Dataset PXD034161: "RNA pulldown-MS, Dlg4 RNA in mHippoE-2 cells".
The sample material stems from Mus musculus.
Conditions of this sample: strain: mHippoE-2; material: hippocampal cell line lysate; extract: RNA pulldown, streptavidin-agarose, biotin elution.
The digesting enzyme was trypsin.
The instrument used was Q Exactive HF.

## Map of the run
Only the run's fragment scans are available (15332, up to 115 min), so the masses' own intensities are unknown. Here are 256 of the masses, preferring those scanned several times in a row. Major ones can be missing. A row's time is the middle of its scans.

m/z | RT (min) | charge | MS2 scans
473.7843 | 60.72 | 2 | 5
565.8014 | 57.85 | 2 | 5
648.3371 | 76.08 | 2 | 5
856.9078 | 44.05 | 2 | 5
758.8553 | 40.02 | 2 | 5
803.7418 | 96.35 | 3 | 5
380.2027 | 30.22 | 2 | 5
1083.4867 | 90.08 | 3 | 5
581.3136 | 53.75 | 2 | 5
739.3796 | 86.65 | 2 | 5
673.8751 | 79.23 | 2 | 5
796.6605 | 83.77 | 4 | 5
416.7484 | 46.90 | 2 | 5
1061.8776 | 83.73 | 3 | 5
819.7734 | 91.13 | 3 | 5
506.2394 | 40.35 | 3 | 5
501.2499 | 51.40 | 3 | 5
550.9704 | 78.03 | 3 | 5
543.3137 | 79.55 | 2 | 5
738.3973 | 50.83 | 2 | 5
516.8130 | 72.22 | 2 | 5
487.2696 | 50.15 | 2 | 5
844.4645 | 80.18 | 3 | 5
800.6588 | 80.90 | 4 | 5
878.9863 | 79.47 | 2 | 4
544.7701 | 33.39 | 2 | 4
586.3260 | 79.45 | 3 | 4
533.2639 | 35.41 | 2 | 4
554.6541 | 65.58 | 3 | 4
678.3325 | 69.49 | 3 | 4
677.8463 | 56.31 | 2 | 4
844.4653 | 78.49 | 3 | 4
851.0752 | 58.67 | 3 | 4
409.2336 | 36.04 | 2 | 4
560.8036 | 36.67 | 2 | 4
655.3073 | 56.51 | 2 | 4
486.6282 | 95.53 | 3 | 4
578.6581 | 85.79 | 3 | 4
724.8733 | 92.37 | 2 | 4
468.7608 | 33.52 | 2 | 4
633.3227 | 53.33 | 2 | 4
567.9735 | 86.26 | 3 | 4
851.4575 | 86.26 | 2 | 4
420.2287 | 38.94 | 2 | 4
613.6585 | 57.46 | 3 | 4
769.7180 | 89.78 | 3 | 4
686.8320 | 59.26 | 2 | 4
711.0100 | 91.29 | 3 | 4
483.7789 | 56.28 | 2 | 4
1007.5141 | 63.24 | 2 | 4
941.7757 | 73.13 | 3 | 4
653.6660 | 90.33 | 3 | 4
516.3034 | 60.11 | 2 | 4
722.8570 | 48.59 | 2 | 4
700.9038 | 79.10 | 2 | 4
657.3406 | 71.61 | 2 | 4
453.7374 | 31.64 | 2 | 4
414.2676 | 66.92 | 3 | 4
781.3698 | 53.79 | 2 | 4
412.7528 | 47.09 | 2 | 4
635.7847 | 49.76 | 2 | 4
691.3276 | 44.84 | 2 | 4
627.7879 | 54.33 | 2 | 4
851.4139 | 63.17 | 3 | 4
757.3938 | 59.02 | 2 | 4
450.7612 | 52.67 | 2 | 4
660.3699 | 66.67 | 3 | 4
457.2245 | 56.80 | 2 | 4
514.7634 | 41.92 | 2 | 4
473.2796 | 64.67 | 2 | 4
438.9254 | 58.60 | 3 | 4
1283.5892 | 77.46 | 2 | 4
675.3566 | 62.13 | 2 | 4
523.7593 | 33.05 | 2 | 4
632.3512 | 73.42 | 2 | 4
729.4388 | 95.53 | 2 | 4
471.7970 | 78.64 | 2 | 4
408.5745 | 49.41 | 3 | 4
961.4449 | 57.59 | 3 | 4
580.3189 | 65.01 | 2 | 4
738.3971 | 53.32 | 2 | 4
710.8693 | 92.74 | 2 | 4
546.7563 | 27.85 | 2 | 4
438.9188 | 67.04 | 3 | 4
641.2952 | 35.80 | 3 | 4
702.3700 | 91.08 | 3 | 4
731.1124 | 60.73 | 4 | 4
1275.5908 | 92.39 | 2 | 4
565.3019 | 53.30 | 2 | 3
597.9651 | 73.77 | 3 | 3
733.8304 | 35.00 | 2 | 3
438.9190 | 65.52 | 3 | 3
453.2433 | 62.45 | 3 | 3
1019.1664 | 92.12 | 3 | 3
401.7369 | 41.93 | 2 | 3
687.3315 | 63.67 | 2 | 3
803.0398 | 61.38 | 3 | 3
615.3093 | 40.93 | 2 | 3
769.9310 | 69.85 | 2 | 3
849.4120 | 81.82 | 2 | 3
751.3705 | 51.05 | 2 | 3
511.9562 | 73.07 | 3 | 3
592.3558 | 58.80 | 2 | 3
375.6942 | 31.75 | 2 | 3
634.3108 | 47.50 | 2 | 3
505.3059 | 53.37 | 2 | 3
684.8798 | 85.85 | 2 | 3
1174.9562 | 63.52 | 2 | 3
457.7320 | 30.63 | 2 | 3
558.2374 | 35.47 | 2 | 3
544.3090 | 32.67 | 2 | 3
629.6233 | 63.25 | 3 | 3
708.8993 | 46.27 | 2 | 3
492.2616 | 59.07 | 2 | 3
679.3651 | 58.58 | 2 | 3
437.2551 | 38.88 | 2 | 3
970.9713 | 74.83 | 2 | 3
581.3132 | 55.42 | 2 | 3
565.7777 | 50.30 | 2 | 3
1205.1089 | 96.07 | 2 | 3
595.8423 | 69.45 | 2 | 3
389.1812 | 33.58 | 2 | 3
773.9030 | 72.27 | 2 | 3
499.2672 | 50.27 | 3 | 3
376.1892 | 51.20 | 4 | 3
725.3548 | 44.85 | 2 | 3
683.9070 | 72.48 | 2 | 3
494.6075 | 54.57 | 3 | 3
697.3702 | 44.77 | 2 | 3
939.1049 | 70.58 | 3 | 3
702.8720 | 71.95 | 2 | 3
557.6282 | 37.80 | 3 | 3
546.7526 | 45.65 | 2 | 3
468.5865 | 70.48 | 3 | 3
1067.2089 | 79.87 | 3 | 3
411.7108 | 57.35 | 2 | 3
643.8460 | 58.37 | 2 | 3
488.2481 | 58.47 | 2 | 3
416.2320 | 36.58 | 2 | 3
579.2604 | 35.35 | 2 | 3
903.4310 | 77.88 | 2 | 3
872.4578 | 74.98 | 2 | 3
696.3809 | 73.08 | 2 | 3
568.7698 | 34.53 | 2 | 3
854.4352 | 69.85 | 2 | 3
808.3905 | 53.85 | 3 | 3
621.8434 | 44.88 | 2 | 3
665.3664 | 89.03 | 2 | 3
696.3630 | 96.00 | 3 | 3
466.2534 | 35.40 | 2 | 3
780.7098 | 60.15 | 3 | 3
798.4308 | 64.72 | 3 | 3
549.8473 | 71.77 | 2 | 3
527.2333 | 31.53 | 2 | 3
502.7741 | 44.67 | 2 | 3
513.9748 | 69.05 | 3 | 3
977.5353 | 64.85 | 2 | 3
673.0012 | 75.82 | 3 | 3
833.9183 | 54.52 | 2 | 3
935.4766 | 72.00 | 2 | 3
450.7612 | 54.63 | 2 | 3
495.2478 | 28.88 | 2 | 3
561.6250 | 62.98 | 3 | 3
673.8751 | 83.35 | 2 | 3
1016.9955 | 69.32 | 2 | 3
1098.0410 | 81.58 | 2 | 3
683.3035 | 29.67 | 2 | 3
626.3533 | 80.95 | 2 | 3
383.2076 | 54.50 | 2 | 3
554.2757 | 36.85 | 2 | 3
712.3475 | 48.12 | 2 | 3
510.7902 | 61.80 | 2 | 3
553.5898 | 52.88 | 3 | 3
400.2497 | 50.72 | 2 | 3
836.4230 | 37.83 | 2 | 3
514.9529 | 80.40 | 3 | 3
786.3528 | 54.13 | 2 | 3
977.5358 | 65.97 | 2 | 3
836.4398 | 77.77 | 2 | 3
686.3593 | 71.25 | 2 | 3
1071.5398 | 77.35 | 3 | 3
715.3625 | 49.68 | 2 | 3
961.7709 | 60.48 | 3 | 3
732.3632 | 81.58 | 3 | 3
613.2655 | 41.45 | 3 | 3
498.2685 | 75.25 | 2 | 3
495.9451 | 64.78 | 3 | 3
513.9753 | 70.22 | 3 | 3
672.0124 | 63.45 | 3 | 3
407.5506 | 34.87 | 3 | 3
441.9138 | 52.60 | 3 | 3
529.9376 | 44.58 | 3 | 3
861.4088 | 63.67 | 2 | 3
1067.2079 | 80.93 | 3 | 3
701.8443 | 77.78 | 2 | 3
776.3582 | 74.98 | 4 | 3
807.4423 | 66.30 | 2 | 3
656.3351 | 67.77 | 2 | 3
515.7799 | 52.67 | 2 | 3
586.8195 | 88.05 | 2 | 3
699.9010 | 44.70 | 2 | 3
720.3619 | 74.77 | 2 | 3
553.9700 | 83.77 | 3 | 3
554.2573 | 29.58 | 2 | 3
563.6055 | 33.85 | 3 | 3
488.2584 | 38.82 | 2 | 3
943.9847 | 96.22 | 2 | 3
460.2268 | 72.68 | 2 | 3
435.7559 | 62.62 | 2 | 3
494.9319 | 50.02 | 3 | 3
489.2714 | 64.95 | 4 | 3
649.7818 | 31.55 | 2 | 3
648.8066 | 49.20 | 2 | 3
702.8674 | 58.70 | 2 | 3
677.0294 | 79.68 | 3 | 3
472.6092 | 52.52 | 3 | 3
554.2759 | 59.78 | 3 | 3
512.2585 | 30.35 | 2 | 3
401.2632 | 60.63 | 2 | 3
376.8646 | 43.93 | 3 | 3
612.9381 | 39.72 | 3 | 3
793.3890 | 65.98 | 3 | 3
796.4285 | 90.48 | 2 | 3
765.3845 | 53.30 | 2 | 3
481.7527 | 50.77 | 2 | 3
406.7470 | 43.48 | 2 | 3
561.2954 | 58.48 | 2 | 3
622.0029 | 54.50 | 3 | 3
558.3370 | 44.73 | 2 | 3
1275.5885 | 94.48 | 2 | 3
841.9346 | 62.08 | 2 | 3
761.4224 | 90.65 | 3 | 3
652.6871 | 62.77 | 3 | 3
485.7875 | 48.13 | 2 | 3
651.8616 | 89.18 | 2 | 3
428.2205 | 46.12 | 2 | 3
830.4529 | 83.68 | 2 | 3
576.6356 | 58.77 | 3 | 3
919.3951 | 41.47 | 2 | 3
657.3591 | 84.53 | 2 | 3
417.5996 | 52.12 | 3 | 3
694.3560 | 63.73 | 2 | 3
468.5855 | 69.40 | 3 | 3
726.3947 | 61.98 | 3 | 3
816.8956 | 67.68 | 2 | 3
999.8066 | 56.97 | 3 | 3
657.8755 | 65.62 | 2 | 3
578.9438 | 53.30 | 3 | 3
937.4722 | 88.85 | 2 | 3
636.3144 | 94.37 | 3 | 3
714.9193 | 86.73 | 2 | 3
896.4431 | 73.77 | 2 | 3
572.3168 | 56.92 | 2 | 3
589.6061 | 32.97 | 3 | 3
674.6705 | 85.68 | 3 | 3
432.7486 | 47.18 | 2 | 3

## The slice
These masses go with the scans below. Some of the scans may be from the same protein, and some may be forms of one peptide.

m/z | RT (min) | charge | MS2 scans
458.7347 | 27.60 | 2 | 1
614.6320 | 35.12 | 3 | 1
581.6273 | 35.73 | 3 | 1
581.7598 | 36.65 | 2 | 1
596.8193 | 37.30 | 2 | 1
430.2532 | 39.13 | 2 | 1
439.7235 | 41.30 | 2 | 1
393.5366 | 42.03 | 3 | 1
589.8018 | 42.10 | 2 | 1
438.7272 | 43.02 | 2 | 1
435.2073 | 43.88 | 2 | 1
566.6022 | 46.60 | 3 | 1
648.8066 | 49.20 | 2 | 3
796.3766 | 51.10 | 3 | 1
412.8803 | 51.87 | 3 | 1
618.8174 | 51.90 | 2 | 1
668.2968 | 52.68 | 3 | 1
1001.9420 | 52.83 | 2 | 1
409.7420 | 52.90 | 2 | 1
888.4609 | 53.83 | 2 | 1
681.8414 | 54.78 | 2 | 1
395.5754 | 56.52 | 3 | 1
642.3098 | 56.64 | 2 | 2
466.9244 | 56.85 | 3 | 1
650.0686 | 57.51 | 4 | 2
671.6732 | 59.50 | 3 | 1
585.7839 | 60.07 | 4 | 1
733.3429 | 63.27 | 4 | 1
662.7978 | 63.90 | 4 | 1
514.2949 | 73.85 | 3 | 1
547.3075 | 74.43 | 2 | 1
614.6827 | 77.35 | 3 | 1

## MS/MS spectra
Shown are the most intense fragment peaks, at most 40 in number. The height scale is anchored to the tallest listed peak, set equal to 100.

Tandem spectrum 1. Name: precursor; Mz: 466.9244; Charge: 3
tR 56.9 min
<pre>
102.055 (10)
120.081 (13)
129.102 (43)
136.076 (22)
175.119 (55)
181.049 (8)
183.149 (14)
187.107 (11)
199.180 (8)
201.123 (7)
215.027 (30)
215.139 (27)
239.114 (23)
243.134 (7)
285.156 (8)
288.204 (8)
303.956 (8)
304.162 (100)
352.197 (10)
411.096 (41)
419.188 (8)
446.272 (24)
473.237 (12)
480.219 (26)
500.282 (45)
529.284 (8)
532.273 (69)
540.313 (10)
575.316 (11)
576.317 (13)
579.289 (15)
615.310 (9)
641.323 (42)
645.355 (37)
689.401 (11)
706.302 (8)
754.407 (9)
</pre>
Best candidate: DVKPSNILLDER
How sure: very strong, 99%
Peak assignments: 304.162 y2, 532.273 y4, 175.119 y1, 641.323 b6, 645.355 y5, 187.107 a2, 102.055 E immonium, 754.407 b7, 419.188 y3

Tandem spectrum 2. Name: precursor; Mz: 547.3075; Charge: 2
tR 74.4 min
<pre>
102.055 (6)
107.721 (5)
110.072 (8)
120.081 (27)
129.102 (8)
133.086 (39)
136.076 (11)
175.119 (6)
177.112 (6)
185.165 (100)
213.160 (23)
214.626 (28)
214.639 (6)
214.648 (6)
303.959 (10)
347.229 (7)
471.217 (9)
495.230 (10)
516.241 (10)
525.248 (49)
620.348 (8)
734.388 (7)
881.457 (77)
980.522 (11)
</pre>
Best candidate: IVFNLC(+57.02)SLK
How sure: very strong, 99%
Peak assignments: 185.165 a2, 881.457 y7, 120.081 F immonium, 213.160 b2, 980.522 y8, 129.102 y1-H2O, 620.348 y5, 734.388 y6, 347.229 y3

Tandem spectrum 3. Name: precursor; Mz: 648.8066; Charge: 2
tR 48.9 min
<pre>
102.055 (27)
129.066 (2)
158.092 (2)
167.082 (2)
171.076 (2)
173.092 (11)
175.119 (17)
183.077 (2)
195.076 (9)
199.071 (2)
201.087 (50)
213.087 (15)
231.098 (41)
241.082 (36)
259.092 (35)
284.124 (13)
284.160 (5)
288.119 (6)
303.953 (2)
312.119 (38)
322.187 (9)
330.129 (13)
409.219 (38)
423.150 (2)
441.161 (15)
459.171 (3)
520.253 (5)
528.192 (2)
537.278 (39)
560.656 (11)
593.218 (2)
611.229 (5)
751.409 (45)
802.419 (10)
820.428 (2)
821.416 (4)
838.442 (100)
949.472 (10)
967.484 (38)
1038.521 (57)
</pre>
Best candidate: EEAESTLQSFR
How sure: very strong, 99%
Peak assignments: 838.442 y7, 1038.521 y9, 201.087 internal EA, 751.409 y6, 231.098 a2, 537.278 y4, 409.219 y3, 312.119 b3-H2O, 967.484 y8, 241.082 b2-H2O, 259.092 b2, 102.055 a1, 175.119 y1, 441.161 b4-H2O, 330.129 b3, 173.092 internal EA-CO, 949.472 y8-H2O, 322.187 y2, 288.119 internal AES, 520.253 y4-NH3, 821.416 y7-NH3, 459.171 b4, 820.428 y7-H2O, 183.077 internal EA-H2O, 158.092 y1-NH3, 528.192 b5-H2O

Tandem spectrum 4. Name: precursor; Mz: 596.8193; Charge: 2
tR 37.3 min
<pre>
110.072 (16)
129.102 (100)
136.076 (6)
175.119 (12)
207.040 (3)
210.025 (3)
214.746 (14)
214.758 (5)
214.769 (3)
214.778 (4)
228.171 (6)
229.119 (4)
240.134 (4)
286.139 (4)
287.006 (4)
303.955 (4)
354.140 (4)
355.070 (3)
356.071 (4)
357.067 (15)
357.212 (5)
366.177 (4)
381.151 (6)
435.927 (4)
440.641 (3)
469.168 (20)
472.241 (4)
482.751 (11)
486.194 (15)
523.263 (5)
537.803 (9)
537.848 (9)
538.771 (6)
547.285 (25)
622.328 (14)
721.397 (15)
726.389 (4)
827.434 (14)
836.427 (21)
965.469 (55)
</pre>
Best candidate: VKEDVVNYAR
How sure: very strong, 99%
Peak assignments: 965.469 y8, 547.285 y9^2+, 836.427 y7, 721.397 y6, 622.328 y5, 175.119 y1, 136.076 Y immonium, 228.171 b2, 538.771 y9-NH3^2+, 523.263 y4, 357.212 b3, 472.241 b4

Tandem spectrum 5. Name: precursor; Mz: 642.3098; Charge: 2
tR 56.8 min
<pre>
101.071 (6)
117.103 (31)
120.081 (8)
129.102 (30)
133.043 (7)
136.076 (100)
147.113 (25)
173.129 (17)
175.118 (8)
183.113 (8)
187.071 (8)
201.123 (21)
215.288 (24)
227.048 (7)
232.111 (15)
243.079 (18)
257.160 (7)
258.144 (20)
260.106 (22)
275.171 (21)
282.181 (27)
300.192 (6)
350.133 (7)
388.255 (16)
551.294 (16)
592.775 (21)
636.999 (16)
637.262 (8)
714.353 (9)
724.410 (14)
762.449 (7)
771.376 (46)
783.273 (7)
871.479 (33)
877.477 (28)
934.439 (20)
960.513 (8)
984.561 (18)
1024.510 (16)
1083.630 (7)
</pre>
Best candidate: VC(+57.02)M(+15.99)DFNIIQK
How sure: very strong, 99%
Peak assignments: 129.102 y1-H2O, 877.477 y7, 147.113 y1, 260.106 b2, 275.171 y2, 592.775 y9^2+, 258.144 y2-NH3, 388.255 y3, 1024.510 y8, 232.111 a2, 120.081 F immonium, 960.513 y8-CH4SO, 762.449 y6, 133.043 C(cam) immonium, 783.273 b6, 257.160 y2-H2O, 101.071 Q immonium

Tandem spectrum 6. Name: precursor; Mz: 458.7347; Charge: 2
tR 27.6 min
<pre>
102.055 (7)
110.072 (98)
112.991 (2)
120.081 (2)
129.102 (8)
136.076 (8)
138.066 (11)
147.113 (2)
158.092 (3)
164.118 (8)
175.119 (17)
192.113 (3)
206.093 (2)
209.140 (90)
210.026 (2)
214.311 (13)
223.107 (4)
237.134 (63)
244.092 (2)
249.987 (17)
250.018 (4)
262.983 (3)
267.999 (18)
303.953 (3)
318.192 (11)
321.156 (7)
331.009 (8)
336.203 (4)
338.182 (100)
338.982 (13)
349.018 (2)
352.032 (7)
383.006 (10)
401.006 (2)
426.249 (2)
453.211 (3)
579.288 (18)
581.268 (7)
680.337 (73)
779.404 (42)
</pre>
Best candidate: HVVQDYR
How sure: very strong, 99%
Peak assignments: 338.182 y2, 110.072 H immonium, 209.140 a2, 680.337 y5, 237.134 b2, 779.404 y6, 579.288 b5, 175.119 y1, 318.192 b3-H2O, 136.076 Y immonium, 581.268 y4, 321.156 y2-NH3, 336.203 b3, 453.211 y3, 158.092 y1-NH3, 244.092 internal QD

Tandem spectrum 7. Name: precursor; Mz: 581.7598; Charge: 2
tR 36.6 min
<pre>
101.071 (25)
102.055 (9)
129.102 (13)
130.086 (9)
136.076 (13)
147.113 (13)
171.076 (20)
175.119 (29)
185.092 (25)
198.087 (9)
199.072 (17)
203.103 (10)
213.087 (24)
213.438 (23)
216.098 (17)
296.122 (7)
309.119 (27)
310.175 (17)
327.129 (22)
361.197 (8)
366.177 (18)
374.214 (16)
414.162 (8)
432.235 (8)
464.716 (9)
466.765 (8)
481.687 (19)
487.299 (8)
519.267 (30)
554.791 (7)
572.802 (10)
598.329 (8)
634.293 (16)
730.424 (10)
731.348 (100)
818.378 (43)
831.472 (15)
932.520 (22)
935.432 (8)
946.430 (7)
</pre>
Best candidate: ESQSPDSAWR
How sure: very strong, 99%
Peak assignments: 731.348 y6, 818.378 y7, 519.267 y4, 175.119 y1, 185.092 internal SP, 101.071 Q immonium, 213.087 internal PD, 327.129 b3-H2O, 366.177 y6^2+, 216.098 internal SQ, 199.072 b2-H2O, 634.293 y5, 198.087 internal SQ-H2O, 102.055 a1, 464.716 y8-H2O^2+, 432.235 y3, 414.162 b4-H2O, 361.197 y2, 946.430 y8

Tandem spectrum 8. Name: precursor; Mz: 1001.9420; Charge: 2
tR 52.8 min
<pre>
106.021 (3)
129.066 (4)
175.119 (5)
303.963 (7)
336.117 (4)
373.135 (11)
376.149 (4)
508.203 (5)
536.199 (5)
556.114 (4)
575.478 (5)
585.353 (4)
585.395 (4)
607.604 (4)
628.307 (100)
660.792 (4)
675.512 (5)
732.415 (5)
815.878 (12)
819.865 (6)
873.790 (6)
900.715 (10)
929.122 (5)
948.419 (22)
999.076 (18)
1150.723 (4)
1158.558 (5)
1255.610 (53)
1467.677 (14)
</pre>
Best candidate: GAEDYPDPPLPHSYSSDR
How sure: strong, 90%
Peak assignments: 628.307 y11^2+, 1255.610 y11, 948.419 y8, 1467.677 y13, 815.878 y14^2+, 373.135 b4, 536.199 b5, 175.119 y1, 1158.558 y10, 508.203 a5, 376.149 internal DYP, 129.066 b2

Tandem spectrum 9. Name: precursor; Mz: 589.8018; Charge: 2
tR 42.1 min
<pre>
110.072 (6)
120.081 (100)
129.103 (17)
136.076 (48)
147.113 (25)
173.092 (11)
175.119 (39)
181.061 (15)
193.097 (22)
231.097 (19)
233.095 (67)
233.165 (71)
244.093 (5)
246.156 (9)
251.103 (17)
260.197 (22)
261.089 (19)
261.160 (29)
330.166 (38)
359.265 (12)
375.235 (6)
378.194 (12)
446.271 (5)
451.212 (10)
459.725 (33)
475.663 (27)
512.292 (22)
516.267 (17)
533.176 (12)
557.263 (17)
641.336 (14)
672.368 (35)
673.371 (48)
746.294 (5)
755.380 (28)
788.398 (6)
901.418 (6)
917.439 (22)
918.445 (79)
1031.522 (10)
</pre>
Best candidate: FLYNEHTVR
How sure: very strong, 99%
Peak assignments: 120.081 F immonium, 918.445 y7, 233.165 a2, 136.076 Y immonium, 175.119 y1, 459.725 y7^2+, 261.160 b2, 755.380 y6, 512.292 y4, 516.267 y8^2+, 641.336 y5, 378.194 y6^2+, 1031.522 y8, 451.212 y7-NH3^2+, 110.072 H immonium, 901.418 y7-NH3, 375.235 y3, 244.093 internal NE

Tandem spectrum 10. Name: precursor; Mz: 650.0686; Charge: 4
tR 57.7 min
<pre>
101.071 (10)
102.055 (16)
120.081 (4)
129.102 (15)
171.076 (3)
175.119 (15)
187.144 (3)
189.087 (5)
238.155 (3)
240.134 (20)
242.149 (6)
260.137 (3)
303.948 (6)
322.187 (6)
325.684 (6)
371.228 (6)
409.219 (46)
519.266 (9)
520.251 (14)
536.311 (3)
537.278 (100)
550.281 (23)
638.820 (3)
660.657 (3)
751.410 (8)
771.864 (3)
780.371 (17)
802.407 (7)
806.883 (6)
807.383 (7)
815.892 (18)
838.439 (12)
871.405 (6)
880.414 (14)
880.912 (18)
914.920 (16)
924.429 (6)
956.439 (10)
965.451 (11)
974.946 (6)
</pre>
Compared with scan 3, the neutral mass is about 1300.65 Da heavier. Recurring here: scan 3's y1, y2, y3, y4, y6 and y7.
Best candidate: EKLQEEM(+15.99)LQREEAESTLQSFR
How sure: very strong, 99%
Peak assignments: 537.278 y4, 409.219 y3, 240.134 b2-H2O, 815.892 b13^2+, 880.912 b14^2+ M+1, 780.371 b12^2+, 914.920 b15-H2O^2+, 102.055 a1, 175.119 y1, 520.251 y4-NH3, 880.414 b14^2+, 838.439 y7, 965.451 b16-H2O^2+, 101.071 Q immonium, 519.266 y4-H2O, 751.410 y6, 807.383 b13-NH3^2+, 371.228 b3, 322.187 y2, 806.883 b13-H2O^2+, 871.405 b14-H2O^2+, 242.149 internal LQ, 325.684 y5^2+, 189.087 internal ST, 120.081 F immonium, 171.076 internal ST-H2O, 771.864 b12-NH3^2+, 260.137 y4-H2O^2+

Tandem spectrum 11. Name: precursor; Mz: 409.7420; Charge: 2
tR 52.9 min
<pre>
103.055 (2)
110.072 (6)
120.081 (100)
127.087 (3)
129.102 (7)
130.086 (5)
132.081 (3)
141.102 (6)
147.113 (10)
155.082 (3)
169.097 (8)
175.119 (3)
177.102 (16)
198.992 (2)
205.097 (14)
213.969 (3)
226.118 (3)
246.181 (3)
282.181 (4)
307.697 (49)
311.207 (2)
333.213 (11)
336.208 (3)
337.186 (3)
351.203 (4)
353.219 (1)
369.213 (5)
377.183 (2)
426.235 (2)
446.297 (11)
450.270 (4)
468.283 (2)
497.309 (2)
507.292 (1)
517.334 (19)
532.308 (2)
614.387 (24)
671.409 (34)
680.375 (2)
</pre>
Best candidate: FGPALSVK
How sure: very strong, 98%
Peak assignments: 120.081 F immonium, 307.697 y6^2+, 671.409 y7, 614.387 y6, 517.334 y5, 177.102 a2, 205.097 b2, 446.297 y4, 333.213 y3, 147.113 y1, 169.097 internal PA, 129.102 y1-H2O, 141.102 internal PA-CO, 369.213 internal PALS, 130.086 y1-NH3, 282.181 internal PAL, 336.208 y7^2+, 226.118 internal GPA, 155.082 internal GP, 246.181 y2, 127.087 internal GP-CO, 468.283 internal PALSV

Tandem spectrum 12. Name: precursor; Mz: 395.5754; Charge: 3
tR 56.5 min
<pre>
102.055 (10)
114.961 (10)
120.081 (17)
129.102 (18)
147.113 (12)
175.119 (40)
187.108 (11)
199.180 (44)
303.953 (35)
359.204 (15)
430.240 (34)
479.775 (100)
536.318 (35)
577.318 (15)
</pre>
Best candidate: LIVSVNDLRR
How sure: strong, 90%
Peak assignments: 479.775 y8^2+, 199.180 a2, 175.119 y1, 536.318 y9^2+, 430.240 y7^2+, 187.108 internal VS

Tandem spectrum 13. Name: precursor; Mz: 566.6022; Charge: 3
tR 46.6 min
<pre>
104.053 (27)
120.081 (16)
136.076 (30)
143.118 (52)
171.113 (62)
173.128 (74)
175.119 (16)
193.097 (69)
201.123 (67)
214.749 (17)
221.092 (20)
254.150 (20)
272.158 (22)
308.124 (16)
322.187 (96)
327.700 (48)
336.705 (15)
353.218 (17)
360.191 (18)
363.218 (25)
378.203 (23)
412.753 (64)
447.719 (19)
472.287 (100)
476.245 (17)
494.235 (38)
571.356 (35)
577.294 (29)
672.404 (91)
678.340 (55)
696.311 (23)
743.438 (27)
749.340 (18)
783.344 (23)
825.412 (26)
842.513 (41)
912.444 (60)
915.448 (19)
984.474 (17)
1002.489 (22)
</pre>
Best candidate: SLERPSSSASMAGDFR
How sure: strong, 90%
Peak assignments: 322.187 y2, 173.128 a2, 201.123 b2, 494.235 y4, 104.053 M immonium, 783.344 y7, 696.311 y6, 1002.489 b10, 915.448 b9, 749.340 y14^2+, 984.474 b10-H2O, 120.081 F immonium, 175.119 y1
Likely also present: GYSFTTTAER, 2+, precursor 566.77. Ions: 221.092 b2, 308.124 b3, 476.245 y4, 577.294 y5, 678.340 y6, 825.412 y7, 912.444 y8

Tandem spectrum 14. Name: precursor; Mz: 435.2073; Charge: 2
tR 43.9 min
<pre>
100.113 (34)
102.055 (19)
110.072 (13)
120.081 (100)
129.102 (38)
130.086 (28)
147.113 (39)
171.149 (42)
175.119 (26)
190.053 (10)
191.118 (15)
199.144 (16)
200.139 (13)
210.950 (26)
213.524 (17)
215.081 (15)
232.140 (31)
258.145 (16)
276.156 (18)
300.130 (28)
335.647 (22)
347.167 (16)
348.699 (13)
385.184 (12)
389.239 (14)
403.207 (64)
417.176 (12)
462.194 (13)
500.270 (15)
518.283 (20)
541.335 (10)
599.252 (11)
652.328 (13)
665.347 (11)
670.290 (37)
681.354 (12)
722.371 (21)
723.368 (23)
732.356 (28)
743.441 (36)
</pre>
Best candidate: M(+15.99)GFEIEK
How sure: very strong, 99%
Peak assignments: 120.081 F immonium, 403.207 prec-CH4SO^2+, 147.113 y1, 129.102 y1-H2O, 130.086 y1-NH3, 722.371 y6, 518.283 y4, 102.055 E immonium, 276.156 y2, 258.145 y2-H2O, 500.270 y4-H2O, 389.239 y3, 417.176 b4-CH4SO, 665.347 y5

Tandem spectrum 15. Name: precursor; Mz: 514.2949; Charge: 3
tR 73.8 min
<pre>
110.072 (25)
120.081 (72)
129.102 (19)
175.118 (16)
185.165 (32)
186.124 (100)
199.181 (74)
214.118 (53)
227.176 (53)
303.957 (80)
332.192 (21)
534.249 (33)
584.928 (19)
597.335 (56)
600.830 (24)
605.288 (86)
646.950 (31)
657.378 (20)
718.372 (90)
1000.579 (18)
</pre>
Best candidate: NVIVNGLILASDGQK
How sure: strong, 90%
Peak assignments: 186.124 a2, 718.372 y7, 605.288 y6, 199.181 internal LI-CO, 597.335 b6, 227.176 internal LI, 214.118 b2, 534.249 y5, 332.192 y3, 129.102 y1-H2O

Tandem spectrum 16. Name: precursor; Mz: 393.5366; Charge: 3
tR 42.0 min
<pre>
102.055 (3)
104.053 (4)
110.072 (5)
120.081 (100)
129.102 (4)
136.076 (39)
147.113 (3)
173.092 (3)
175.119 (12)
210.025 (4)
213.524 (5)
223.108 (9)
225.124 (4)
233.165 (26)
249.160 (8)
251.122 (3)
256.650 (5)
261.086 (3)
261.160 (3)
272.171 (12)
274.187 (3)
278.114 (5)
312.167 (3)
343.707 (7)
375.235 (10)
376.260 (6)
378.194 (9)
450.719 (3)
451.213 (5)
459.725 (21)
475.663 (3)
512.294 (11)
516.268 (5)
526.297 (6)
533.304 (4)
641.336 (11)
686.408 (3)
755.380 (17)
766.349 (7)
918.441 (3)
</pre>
Same neutral mass as scan 9, in a different charge state and at about the same time. Shared peaks include that scan's y3, y4, y5, y6, y6^2+, y7, y7^2+ and y8^2+.
Best candidate: FLYNEHTVR
How sure: very strong, 99%
Peak assignments: 120.081 F immonium, 136.076 Y immonium, 233.165 a2, 459.725 y7^2+, 755.380 y6, 175.119 y1, 641.336 y5, 512.294 y4, 375.235 y3, 378.194 y6^2+, 278.114 internal YN, 110.072 H immonium, 451.213 y7-NH3^2+, 516.268 y8^2+, 256.650 y4^2+, 261.160 b2, 312.167 y5-H2O^2+, 274.187 y2, 918.441 y7, 450.719 y7-H2O^2+, 102.055 E immonium

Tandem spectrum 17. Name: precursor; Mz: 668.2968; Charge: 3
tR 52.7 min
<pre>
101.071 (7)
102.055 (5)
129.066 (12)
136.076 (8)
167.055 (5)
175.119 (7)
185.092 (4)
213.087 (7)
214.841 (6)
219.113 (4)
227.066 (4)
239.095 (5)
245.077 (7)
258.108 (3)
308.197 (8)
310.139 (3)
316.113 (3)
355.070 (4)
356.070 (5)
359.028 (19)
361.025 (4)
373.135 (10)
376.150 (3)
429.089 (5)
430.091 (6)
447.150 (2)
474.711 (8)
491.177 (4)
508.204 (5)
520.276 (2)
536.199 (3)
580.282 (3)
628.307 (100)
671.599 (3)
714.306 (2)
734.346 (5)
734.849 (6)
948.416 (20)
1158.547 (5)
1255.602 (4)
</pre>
Same neutral mass as scan 8, in a different charge state and at about the same time. Shared peaks include scan 8's b2, b4, b5, y1, y8, y10, y11 and y11^2+.
Best candidate: GAEDYPDPPLPHSYSSDR
How sure: very strong, 99%
Peak assignments: 628.307 y11^2+, 948.416 y8, 129.066 b2, 373.135 b4, 308.197 internal PPL, 136.076 Y immonium, 474.711 y8^2+, 175.119 y1, 213.087 internal PD, 101.071 a2, 245.077 internal ED, 734.849 y13^2+ M+1, 1158.547 y10, 734.346 y13^2+, 508.204 a5, 102.055 E immonium, 1255.602 y11, 185.092 internal PD-CO, 227.066 internal ED-H2O, 491.177 internal DYPD, 536.199 b5, 258.108 b3, 376.150 internal DYP, 310.139 internal PDP, 316.113 internal AED, 520.276 internal PDPPL, 714.306 y6

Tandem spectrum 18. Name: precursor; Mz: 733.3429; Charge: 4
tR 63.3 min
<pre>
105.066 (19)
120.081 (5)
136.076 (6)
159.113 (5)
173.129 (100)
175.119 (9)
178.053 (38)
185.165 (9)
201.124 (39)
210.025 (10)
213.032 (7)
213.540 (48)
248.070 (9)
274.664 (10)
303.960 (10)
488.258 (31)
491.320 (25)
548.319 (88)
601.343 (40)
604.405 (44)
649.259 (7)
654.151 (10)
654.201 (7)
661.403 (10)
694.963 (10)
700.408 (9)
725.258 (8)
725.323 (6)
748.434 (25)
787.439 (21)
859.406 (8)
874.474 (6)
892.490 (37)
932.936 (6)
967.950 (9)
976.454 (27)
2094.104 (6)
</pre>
Best candidate: SLDSAETYSQHAQSLDGTM(+15.99)GSSIPLYR
How sure: weak, 60%
Peak assignments: 173.129 a2, 548.319 y4, 201.124 b2, 892.490 y8, 748.434 y6, 661.403 y5, 274.664 y4^2+, 175.119 y1, 874.474 y8-H2O, 136.076 Y immonium

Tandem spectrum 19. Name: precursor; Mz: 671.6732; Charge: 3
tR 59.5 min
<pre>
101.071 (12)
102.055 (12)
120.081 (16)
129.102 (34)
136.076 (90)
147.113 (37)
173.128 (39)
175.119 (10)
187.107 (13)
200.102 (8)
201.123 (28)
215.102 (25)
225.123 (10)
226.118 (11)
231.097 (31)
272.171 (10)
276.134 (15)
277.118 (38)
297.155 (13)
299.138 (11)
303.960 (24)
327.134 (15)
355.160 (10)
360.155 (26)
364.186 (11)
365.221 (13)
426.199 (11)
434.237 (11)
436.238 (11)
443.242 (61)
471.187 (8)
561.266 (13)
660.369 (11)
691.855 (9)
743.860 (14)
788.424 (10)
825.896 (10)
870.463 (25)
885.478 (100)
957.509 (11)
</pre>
Best candidate: DVFQAAPAQEAPQTSSLPR
How sure: strong, 90%
Peak assignments: 885.478 y8, 443.242 y8^2+, 215.102 b2, 120.081 F immonium, 187.107 a2, 297.155 internal PAQ, 561.266 b5, 101.071 Q immonium, 102.055 E immonium, 426.199 internal PAQE, 660.369 y6, 434.237 y8-H2O^2+, 272.171 y2, 788.424 y7, 175.119 y1

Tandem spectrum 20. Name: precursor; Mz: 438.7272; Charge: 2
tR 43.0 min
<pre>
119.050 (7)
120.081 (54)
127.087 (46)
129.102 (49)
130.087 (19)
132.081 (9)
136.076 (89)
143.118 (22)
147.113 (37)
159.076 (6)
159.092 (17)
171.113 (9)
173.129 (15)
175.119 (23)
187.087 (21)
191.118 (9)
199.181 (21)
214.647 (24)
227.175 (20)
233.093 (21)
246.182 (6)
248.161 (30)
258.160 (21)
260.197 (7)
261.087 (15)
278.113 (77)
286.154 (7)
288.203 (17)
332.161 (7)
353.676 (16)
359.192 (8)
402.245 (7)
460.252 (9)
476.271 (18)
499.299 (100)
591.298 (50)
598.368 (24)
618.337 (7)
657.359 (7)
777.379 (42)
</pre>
Best candidate: VWDVETK
How sure: very strong, 99%
Peak assignments: 591.298 y5, 129.102 y1-H2O, 777.379 y6, 147.113 y1, 248.161 y2, 258.160 a2, 130.087 y1-NH3, 476.271 y4, 159.092 W immonium, 359.192 y3-H2O, 286.154 b2

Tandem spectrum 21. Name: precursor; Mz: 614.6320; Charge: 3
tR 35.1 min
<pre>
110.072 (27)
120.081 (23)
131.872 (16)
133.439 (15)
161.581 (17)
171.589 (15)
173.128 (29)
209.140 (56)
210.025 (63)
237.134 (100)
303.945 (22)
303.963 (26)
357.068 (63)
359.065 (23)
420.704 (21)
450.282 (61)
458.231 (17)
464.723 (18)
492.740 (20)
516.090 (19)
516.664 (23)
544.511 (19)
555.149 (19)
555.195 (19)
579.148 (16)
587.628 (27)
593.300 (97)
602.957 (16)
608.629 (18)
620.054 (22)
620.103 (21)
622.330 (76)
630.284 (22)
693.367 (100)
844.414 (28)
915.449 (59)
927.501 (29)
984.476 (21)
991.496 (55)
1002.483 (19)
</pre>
Best candidate: SLERPSSSASM(+15.99)AGDFRK
How sure: strong, 90%
Peak assignments: 693.367 y6, 593.300 prec-CH4SO^3+, 622.330 y5, 450.282 y3, 915.449 b9, 173.128 a2, 844.414 b8, 120.081 F immonium, 630.284 y12^2+, 420.704 y7^2+, 984.476 b10-H2O, 492.740 b10-H2O^2+, 1002.483 b10, 608.629 prec-H2O^3+, 458.231 b9^2+

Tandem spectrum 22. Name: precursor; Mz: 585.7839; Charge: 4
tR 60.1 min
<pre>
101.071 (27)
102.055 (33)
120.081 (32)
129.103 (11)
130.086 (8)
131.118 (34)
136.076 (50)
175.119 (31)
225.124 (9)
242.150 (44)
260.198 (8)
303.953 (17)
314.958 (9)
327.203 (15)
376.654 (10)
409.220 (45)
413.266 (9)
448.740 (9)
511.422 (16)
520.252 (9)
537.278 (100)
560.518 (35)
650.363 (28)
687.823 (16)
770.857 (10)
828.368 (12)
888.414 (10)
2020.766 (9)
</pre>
Against scan 10, the neutral mass is about 257.14 Da lighter. Recurring here: that scan's y1, y3 and y4.
Best candidate: LQEEM(+15.99)LQREEAESTLQSFR
How sure: strong, 90%
Peak assignments: 537.278 y4, 409.220 y3, 242.150 b2, 102.055 E immonium, 120.081 F immonium, 175.119 y1, 650.363 y5, 101.071 Q immonium, 888.414 b7, 225.124 b2-NH3, 520.252 y4-NH3

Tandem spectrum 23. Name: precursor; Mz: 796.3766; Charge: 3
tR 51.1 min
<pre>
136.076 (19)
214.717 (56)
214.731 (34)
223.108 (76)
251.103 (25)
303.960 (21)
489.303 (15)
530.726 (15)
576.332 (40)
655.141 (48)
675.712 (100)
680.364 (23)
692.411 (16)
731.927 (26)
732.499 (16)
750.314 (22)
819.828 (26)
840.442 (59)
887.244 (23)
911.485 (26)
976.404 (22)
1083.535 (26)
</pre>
Best candidate: SYNDRNPETLNGDATYSSLAAK
How sure: strong, 90%
Peak assignments: 223.108 a2, 840.442 y8, 576.332 y6, 1083.535 y11, 911.485 y9, 251.103 b2, 976.404 b8, 750.314 b6, 136.076 Y immonium, 489.303 y5, 530.726 b9-NH3^2+

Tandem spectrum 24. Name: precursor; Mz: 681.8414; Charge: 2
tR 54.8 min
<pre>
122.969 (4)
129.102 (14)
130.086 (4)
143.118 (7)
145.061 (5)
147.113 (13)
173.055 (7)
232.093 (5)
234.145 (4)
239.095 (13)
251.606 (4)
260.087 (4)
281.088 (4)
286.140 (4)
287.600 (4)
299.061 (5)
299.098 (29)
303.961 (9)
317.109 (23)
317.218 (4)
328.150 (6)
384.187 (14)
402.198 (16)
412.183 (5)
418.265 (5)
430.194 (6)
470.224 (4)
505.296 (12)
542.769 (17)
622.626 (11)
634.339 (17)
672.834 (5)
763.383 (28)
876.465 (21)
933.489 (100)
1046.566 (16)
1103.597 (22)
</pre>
Best candidate: DGSGLGLEESTGLK
How sure: very strong, 99%
Peak assignments: 933.489 y9, 299.098 b4-H2O, 763.383 y7, 317.109 b4, 1103.597 y11, 876.465 y8, 634.339 y6, 402.198 a5, 1046.566 y10, 129.102 y1-H2O, 147.113 y1, 505.296 y5, 173.055 b2, 430.194 b5, 418.265 y4, 412.183 b5-H2O, 232.093 a3, 672.834 prec-H2O^2+, 145.061 a2, 130.086 y1-NH3, 260.087 b3, 317.218 y3

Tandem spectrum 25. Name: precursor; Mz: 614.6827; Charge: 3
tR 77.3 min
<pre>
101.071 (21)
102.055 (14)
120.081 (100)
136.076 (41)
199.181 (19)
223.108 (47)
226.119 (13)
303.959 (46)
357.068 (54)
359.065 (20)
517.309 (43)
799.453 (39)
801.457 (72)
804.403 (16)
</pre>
Best candidate: LLDKISELEGNLQTLR
How sure: weak, 60%
Peak assignments: 801.457 y7, 517.309 y4, 799.453 b7, 101.071 Q immonium, 199.181 a2, 102.055 E immonium

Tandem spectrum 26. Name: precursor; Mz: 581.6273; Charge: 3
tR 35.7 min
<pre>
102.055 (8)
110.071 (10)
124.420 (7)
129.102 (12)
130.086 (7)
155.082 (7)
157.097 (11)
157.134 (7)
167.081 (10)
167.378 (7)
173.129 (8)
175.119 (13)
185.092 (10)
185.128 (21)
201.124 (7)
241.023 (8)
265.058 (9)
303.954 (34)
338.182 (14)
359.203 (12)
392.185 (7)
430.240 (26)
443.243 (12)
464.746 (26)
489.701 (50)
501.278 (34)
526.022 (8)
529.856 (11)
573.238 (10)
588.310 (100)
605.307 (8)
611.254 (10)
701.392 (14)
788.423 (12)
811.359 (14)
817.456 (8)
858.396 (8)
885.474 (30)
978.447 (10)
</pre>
Best candidate: QKEGAEGASPSLSAAPSR
How sure: strong, 90%
Peak assignments: 588.310 y6, 501.278 y5, 885.474 y9, 430.240 y4, 701.392 y7, 175.119 y1, 788.423 y8, 443.243 y9^2+, 359.203 y3, 185.092 b3-NH3^2+, 102.055 E immonium, 173.129 internal SL-CO, 858.396 b9, 201.124 internal SL

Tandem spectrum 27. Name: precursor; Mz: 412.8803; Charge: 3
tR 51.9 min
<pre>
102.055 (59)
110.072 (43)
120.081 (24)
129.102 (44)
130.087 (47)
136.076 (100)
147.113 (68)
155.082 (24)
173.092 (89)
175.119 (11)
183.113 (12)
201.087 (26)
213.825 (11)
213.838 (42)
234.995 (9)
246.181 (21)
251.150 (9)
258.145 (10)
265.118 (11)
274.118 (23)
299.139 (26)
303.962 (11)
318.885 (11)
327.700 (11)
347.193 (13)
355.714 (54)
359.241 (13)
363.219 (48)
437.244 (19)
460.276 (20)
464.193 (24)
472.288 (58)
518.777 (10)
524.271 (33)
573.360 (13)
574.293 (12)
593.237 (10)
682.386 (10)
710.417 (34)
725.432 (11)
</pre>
Best candidate: AEYYHLLAEK
How sure: very strong, 99%
Peak assignments: 136.076 Y immonium, 173.092 a2, 147.113 y1, 102.055 E immonium, 355.714 y6^2+, 130.087 y1-NH3, 129.102 y1-H2O, 110.072 H immonium, 710.417 y6, 201.087 b2, 464.193 internal YYH, 460.276 y4, 437.244 y7^2+, 347.193 y3, 573.360 y5, 574.293 y9-H2O^2+, 258.145 y2-H2O, 518.777 y8^2+, 593.237 internal EYYH, 251.150 internal HL

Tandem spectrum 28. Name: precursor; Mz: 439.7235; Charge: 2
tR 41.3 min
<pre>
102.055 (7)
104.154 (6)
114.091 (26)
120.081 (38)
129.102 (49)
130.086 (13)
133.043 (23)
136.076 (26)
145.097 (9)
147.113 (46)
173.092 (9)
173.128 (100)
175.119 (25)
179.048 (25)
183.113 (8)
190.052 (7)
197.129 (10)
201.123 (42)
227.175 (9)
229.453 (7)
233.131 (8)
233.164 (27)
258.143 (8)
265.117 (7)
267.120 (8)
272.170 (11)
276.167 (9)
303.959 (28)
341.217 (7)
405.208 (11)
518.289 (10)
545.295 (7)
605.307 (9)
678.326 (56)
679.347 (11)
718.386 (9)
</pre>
Best candidate: SLC(+57.02)LETR
How sure: strong, 85%
Peak assignments: 173.128 a2, 678.326 y5, 201.123 b2, 175.119 y1, 133.043 C(cam) immonium, 405.208 y3, 518.289 y4, 276.167 y2, 183.113 b2-H2O, 102.055 E immonium

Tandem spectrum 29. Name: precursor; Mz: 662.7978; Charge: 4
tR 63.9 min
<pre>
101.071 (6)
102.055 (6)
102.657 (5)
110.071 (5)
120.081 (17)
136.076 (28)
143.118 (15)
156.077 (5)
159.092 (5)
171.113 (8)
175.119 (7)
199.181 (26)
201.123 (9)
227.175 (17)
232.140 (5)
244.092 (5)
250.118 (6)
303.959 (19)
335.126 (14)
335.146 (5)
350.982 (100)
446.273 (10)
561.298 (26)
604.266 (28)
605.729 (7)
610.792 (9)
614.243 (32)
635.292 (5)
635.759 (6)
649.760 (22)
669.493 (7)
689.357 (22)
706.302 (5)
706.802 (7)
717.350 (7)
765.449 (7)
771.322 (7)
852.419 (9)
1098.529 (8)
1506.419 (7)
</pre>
Best candidate: QM(+15.99)REM(+15.99)EENFALEAANYQDTIGR
How sure: strong, 90%
Peak assignments: 614.243 b9^2+, 136.076 Y immonium, 561.298 y5, 649.760 b10^2+, 689.357 y6, 120.081 F immonium, 446.273 y4, 852.419 y7, 175.119 y1, 605.729 b9-NH3^2+, 706.802 b11^2+ M+1, 102.055 E immonium, 101.071 a1, 232.140 y2, 706.302 b11^2+

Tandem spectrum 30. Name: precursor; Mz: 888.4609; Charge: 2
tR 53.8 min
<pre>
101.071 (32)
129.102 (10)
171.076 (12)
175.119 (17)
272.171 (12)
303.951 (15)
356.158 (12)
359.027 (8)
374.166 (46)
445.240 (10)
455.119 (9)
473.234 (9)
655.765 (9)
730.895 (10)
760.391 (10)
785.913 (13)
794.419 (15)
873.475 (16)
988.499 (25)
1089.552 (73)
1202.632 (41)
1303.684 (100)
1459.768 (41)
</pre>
Best candidate: unidentified

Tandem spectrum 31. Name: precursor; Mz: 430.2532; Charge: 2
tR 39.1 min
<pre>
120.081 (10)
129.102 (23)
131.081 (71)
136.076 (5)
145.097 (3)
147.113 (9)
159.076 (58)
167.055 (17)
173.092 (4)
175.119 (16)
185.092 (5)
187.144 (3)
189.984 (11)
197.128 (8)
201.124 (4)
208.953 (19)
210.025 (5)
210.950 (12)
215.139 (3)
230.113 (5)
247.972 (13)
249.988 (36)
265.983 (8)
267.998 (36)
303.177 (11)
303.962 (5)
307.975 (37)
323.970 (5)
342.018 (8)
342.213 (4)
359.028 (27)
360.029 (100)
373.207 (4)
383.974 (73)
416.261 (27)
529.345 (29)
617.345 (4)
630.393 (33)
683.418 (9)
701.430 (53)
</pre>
Best candidate: SAATLIQR
How sure: very strong, 99%
Peak assignments: 131.081 a2, 159.076 b2, 701.430 y6, 630.393 y5, 529.345 y4, 416.261 y3, 175.119 y1, 303.177 y2, 683.418 y6-H2O, 230.113 b3, 342.213 y6-H2O^2+

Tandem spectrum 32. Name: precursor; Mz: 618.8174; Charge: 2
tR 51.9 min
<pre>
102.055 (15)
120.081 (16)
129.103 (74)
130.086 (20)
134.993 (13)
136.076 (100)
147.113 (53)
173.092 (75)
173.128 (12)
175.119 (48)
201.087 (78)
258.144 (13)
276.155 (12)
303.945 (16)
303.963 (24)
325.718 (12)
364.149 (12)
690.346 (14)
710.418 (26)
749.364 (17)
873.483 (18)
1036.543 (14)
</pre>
The same neutral mass as scan 27, at another charge and at about the same time. Recurring here: that scan's b2, y1 and y6.
Best candidate: AEYYHLLAEK
How sure: very strong, 99%
Peak assignments: 136.076 Y immonium, 201.087 b2, 173.092 a2, 129.103 y1-H2O, 147.113 y1, 710.418 y6, 130.086 y1-NH3, 873.483 y7, 102.055 E immonium, 1036.543 y8, 258.144 y2-H2O, 364.149 b3, 276.155 y2

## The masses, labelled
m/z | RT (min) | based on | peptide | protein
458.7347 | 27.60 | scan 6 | HVVQDYR | Crybg1
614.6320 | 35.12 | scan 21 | SLERPSSSASM(+15.99)AGDFRK | Sorbs2
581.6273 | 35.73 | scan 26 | QKEGAEGASPSLSAAPSR | Afg2a
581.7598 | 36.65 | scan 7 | ESQSPDSAWR | Sorbs2
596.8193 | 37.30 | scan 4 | VKEDVVNYAR | Myo7a
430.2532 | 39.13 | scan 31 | SAATLIQR | Myo7a
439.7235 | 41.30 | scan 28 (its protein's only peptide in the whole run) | SLC(+57.02)LETR | Senp1 (rests on one peptide)
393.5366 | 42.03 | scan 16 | FLYNEHTVR | Iars1
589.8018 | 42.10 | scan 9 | FLYNEHTVR | Iars1
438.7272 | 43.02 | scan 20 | VWDVETK | Gemin5
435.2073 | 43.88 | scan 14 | M(+15.99)GFEIEK | Atxn10
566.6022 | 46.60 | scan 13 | SLERPSSSASMAGDFR | Sorbs2
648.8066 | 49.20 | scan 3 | EEAESTLQSFR | Vim
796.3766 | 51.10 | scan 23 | SYNDRNPETLNGDATYSSLAAK | Sorbs2
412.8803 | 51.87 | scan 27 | AEYYHLLAEK | Ep300
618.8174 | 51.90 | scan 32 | AEYYHLLAEK | Ep300
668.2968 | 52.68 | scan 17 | GAEDYPDPPLPHSYSSDR | Sorbs2
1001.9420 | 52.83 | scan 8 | GAEDYPDPPLPHSYSSDR | Sorbs2
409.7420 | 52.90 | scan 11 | FGPALSVK | Pabpc1
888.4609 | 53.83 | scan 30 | not assigned | -
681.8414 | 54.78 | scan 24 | DGSGLGLEESTGLK | Afg2a
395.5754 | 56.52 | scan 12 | LIVSVNDLRR | Mcm3
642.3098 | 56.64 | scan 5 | VC(+57.02)M(+15.99)DFNIIQK | Iars1
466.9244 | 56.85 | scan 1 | DVKPSNILLDER | Map2k7
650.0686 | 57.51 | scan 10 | EKLQEEM(+15.99)LQREEAESTLQSFR | Vim
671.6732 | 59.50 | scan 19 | DVFQAAPAQEAPQTSSLPR | Triobp
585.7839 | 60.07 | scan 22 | LQEEM(+15.99)LQREEAESTLQSFR | Vim
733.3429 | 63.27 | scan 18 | SLDSAETYSQHAQSLDGTM(+15.99)GSSIPLYR (uncertain) | Sorbs2, if the peptide is right
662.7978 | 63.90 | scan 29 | QM(+15.99)REM(+15.99)EENFALEAANYQDTIGR | Vim
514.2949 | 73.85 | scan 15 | NVIVNGLILASDGQK | Iars1
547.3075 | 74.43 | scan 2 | IVFNLC(+57.02)SLK | Gemin5
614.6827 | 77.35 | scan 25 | LLDKISELEGNLQTLR (uncertain) | Ppp1r9b, if the peptide is right

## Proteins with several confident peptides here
- Scans 2 and 20: 2 peptides of Gem-associated protein 5 (Gemin5, Q8BX17). These scans cover residues 93-99 and 336-344 of its 1502 residues.
- Scans 3, 10, 22 and 29: 4 peptides of Vimentin (Vim, P20152). These scans cover residues 187-207 and 343-364 of its 466 residues.
- Scans 4 and 31: 2 peptides of Unconventional myosin-VIIa (Myo7a, P97479). These scans cover residues 769-776 and 1454-1463 of its 2215 residues.
- Scans 5, 9, 15 and 16: 3 peptides of Isoleucine--tRNA ligase, cytoplasmic (Iars1, Q8BU30). These scans cover residues 335-344, 586-600 and 678-686 of its 1262 residues.
- Scans 7, 8, 13, 17, 21 and 23: 5 peptides of Sorbin and SH3 domain-containing protein 2 (Sorbs2, Q3UTJ2). These scans cover residues 37-68, 319-335 and 1083-1100 of its 1180 residues. Scan 18 may belong here too.
- Scans 24 and 26: 2 peptides of ATPase family gene 2 protein homolog A (Afg2a, Q3UMC0). These scans cover residues 10-27 and 276-289 of its 893 residues.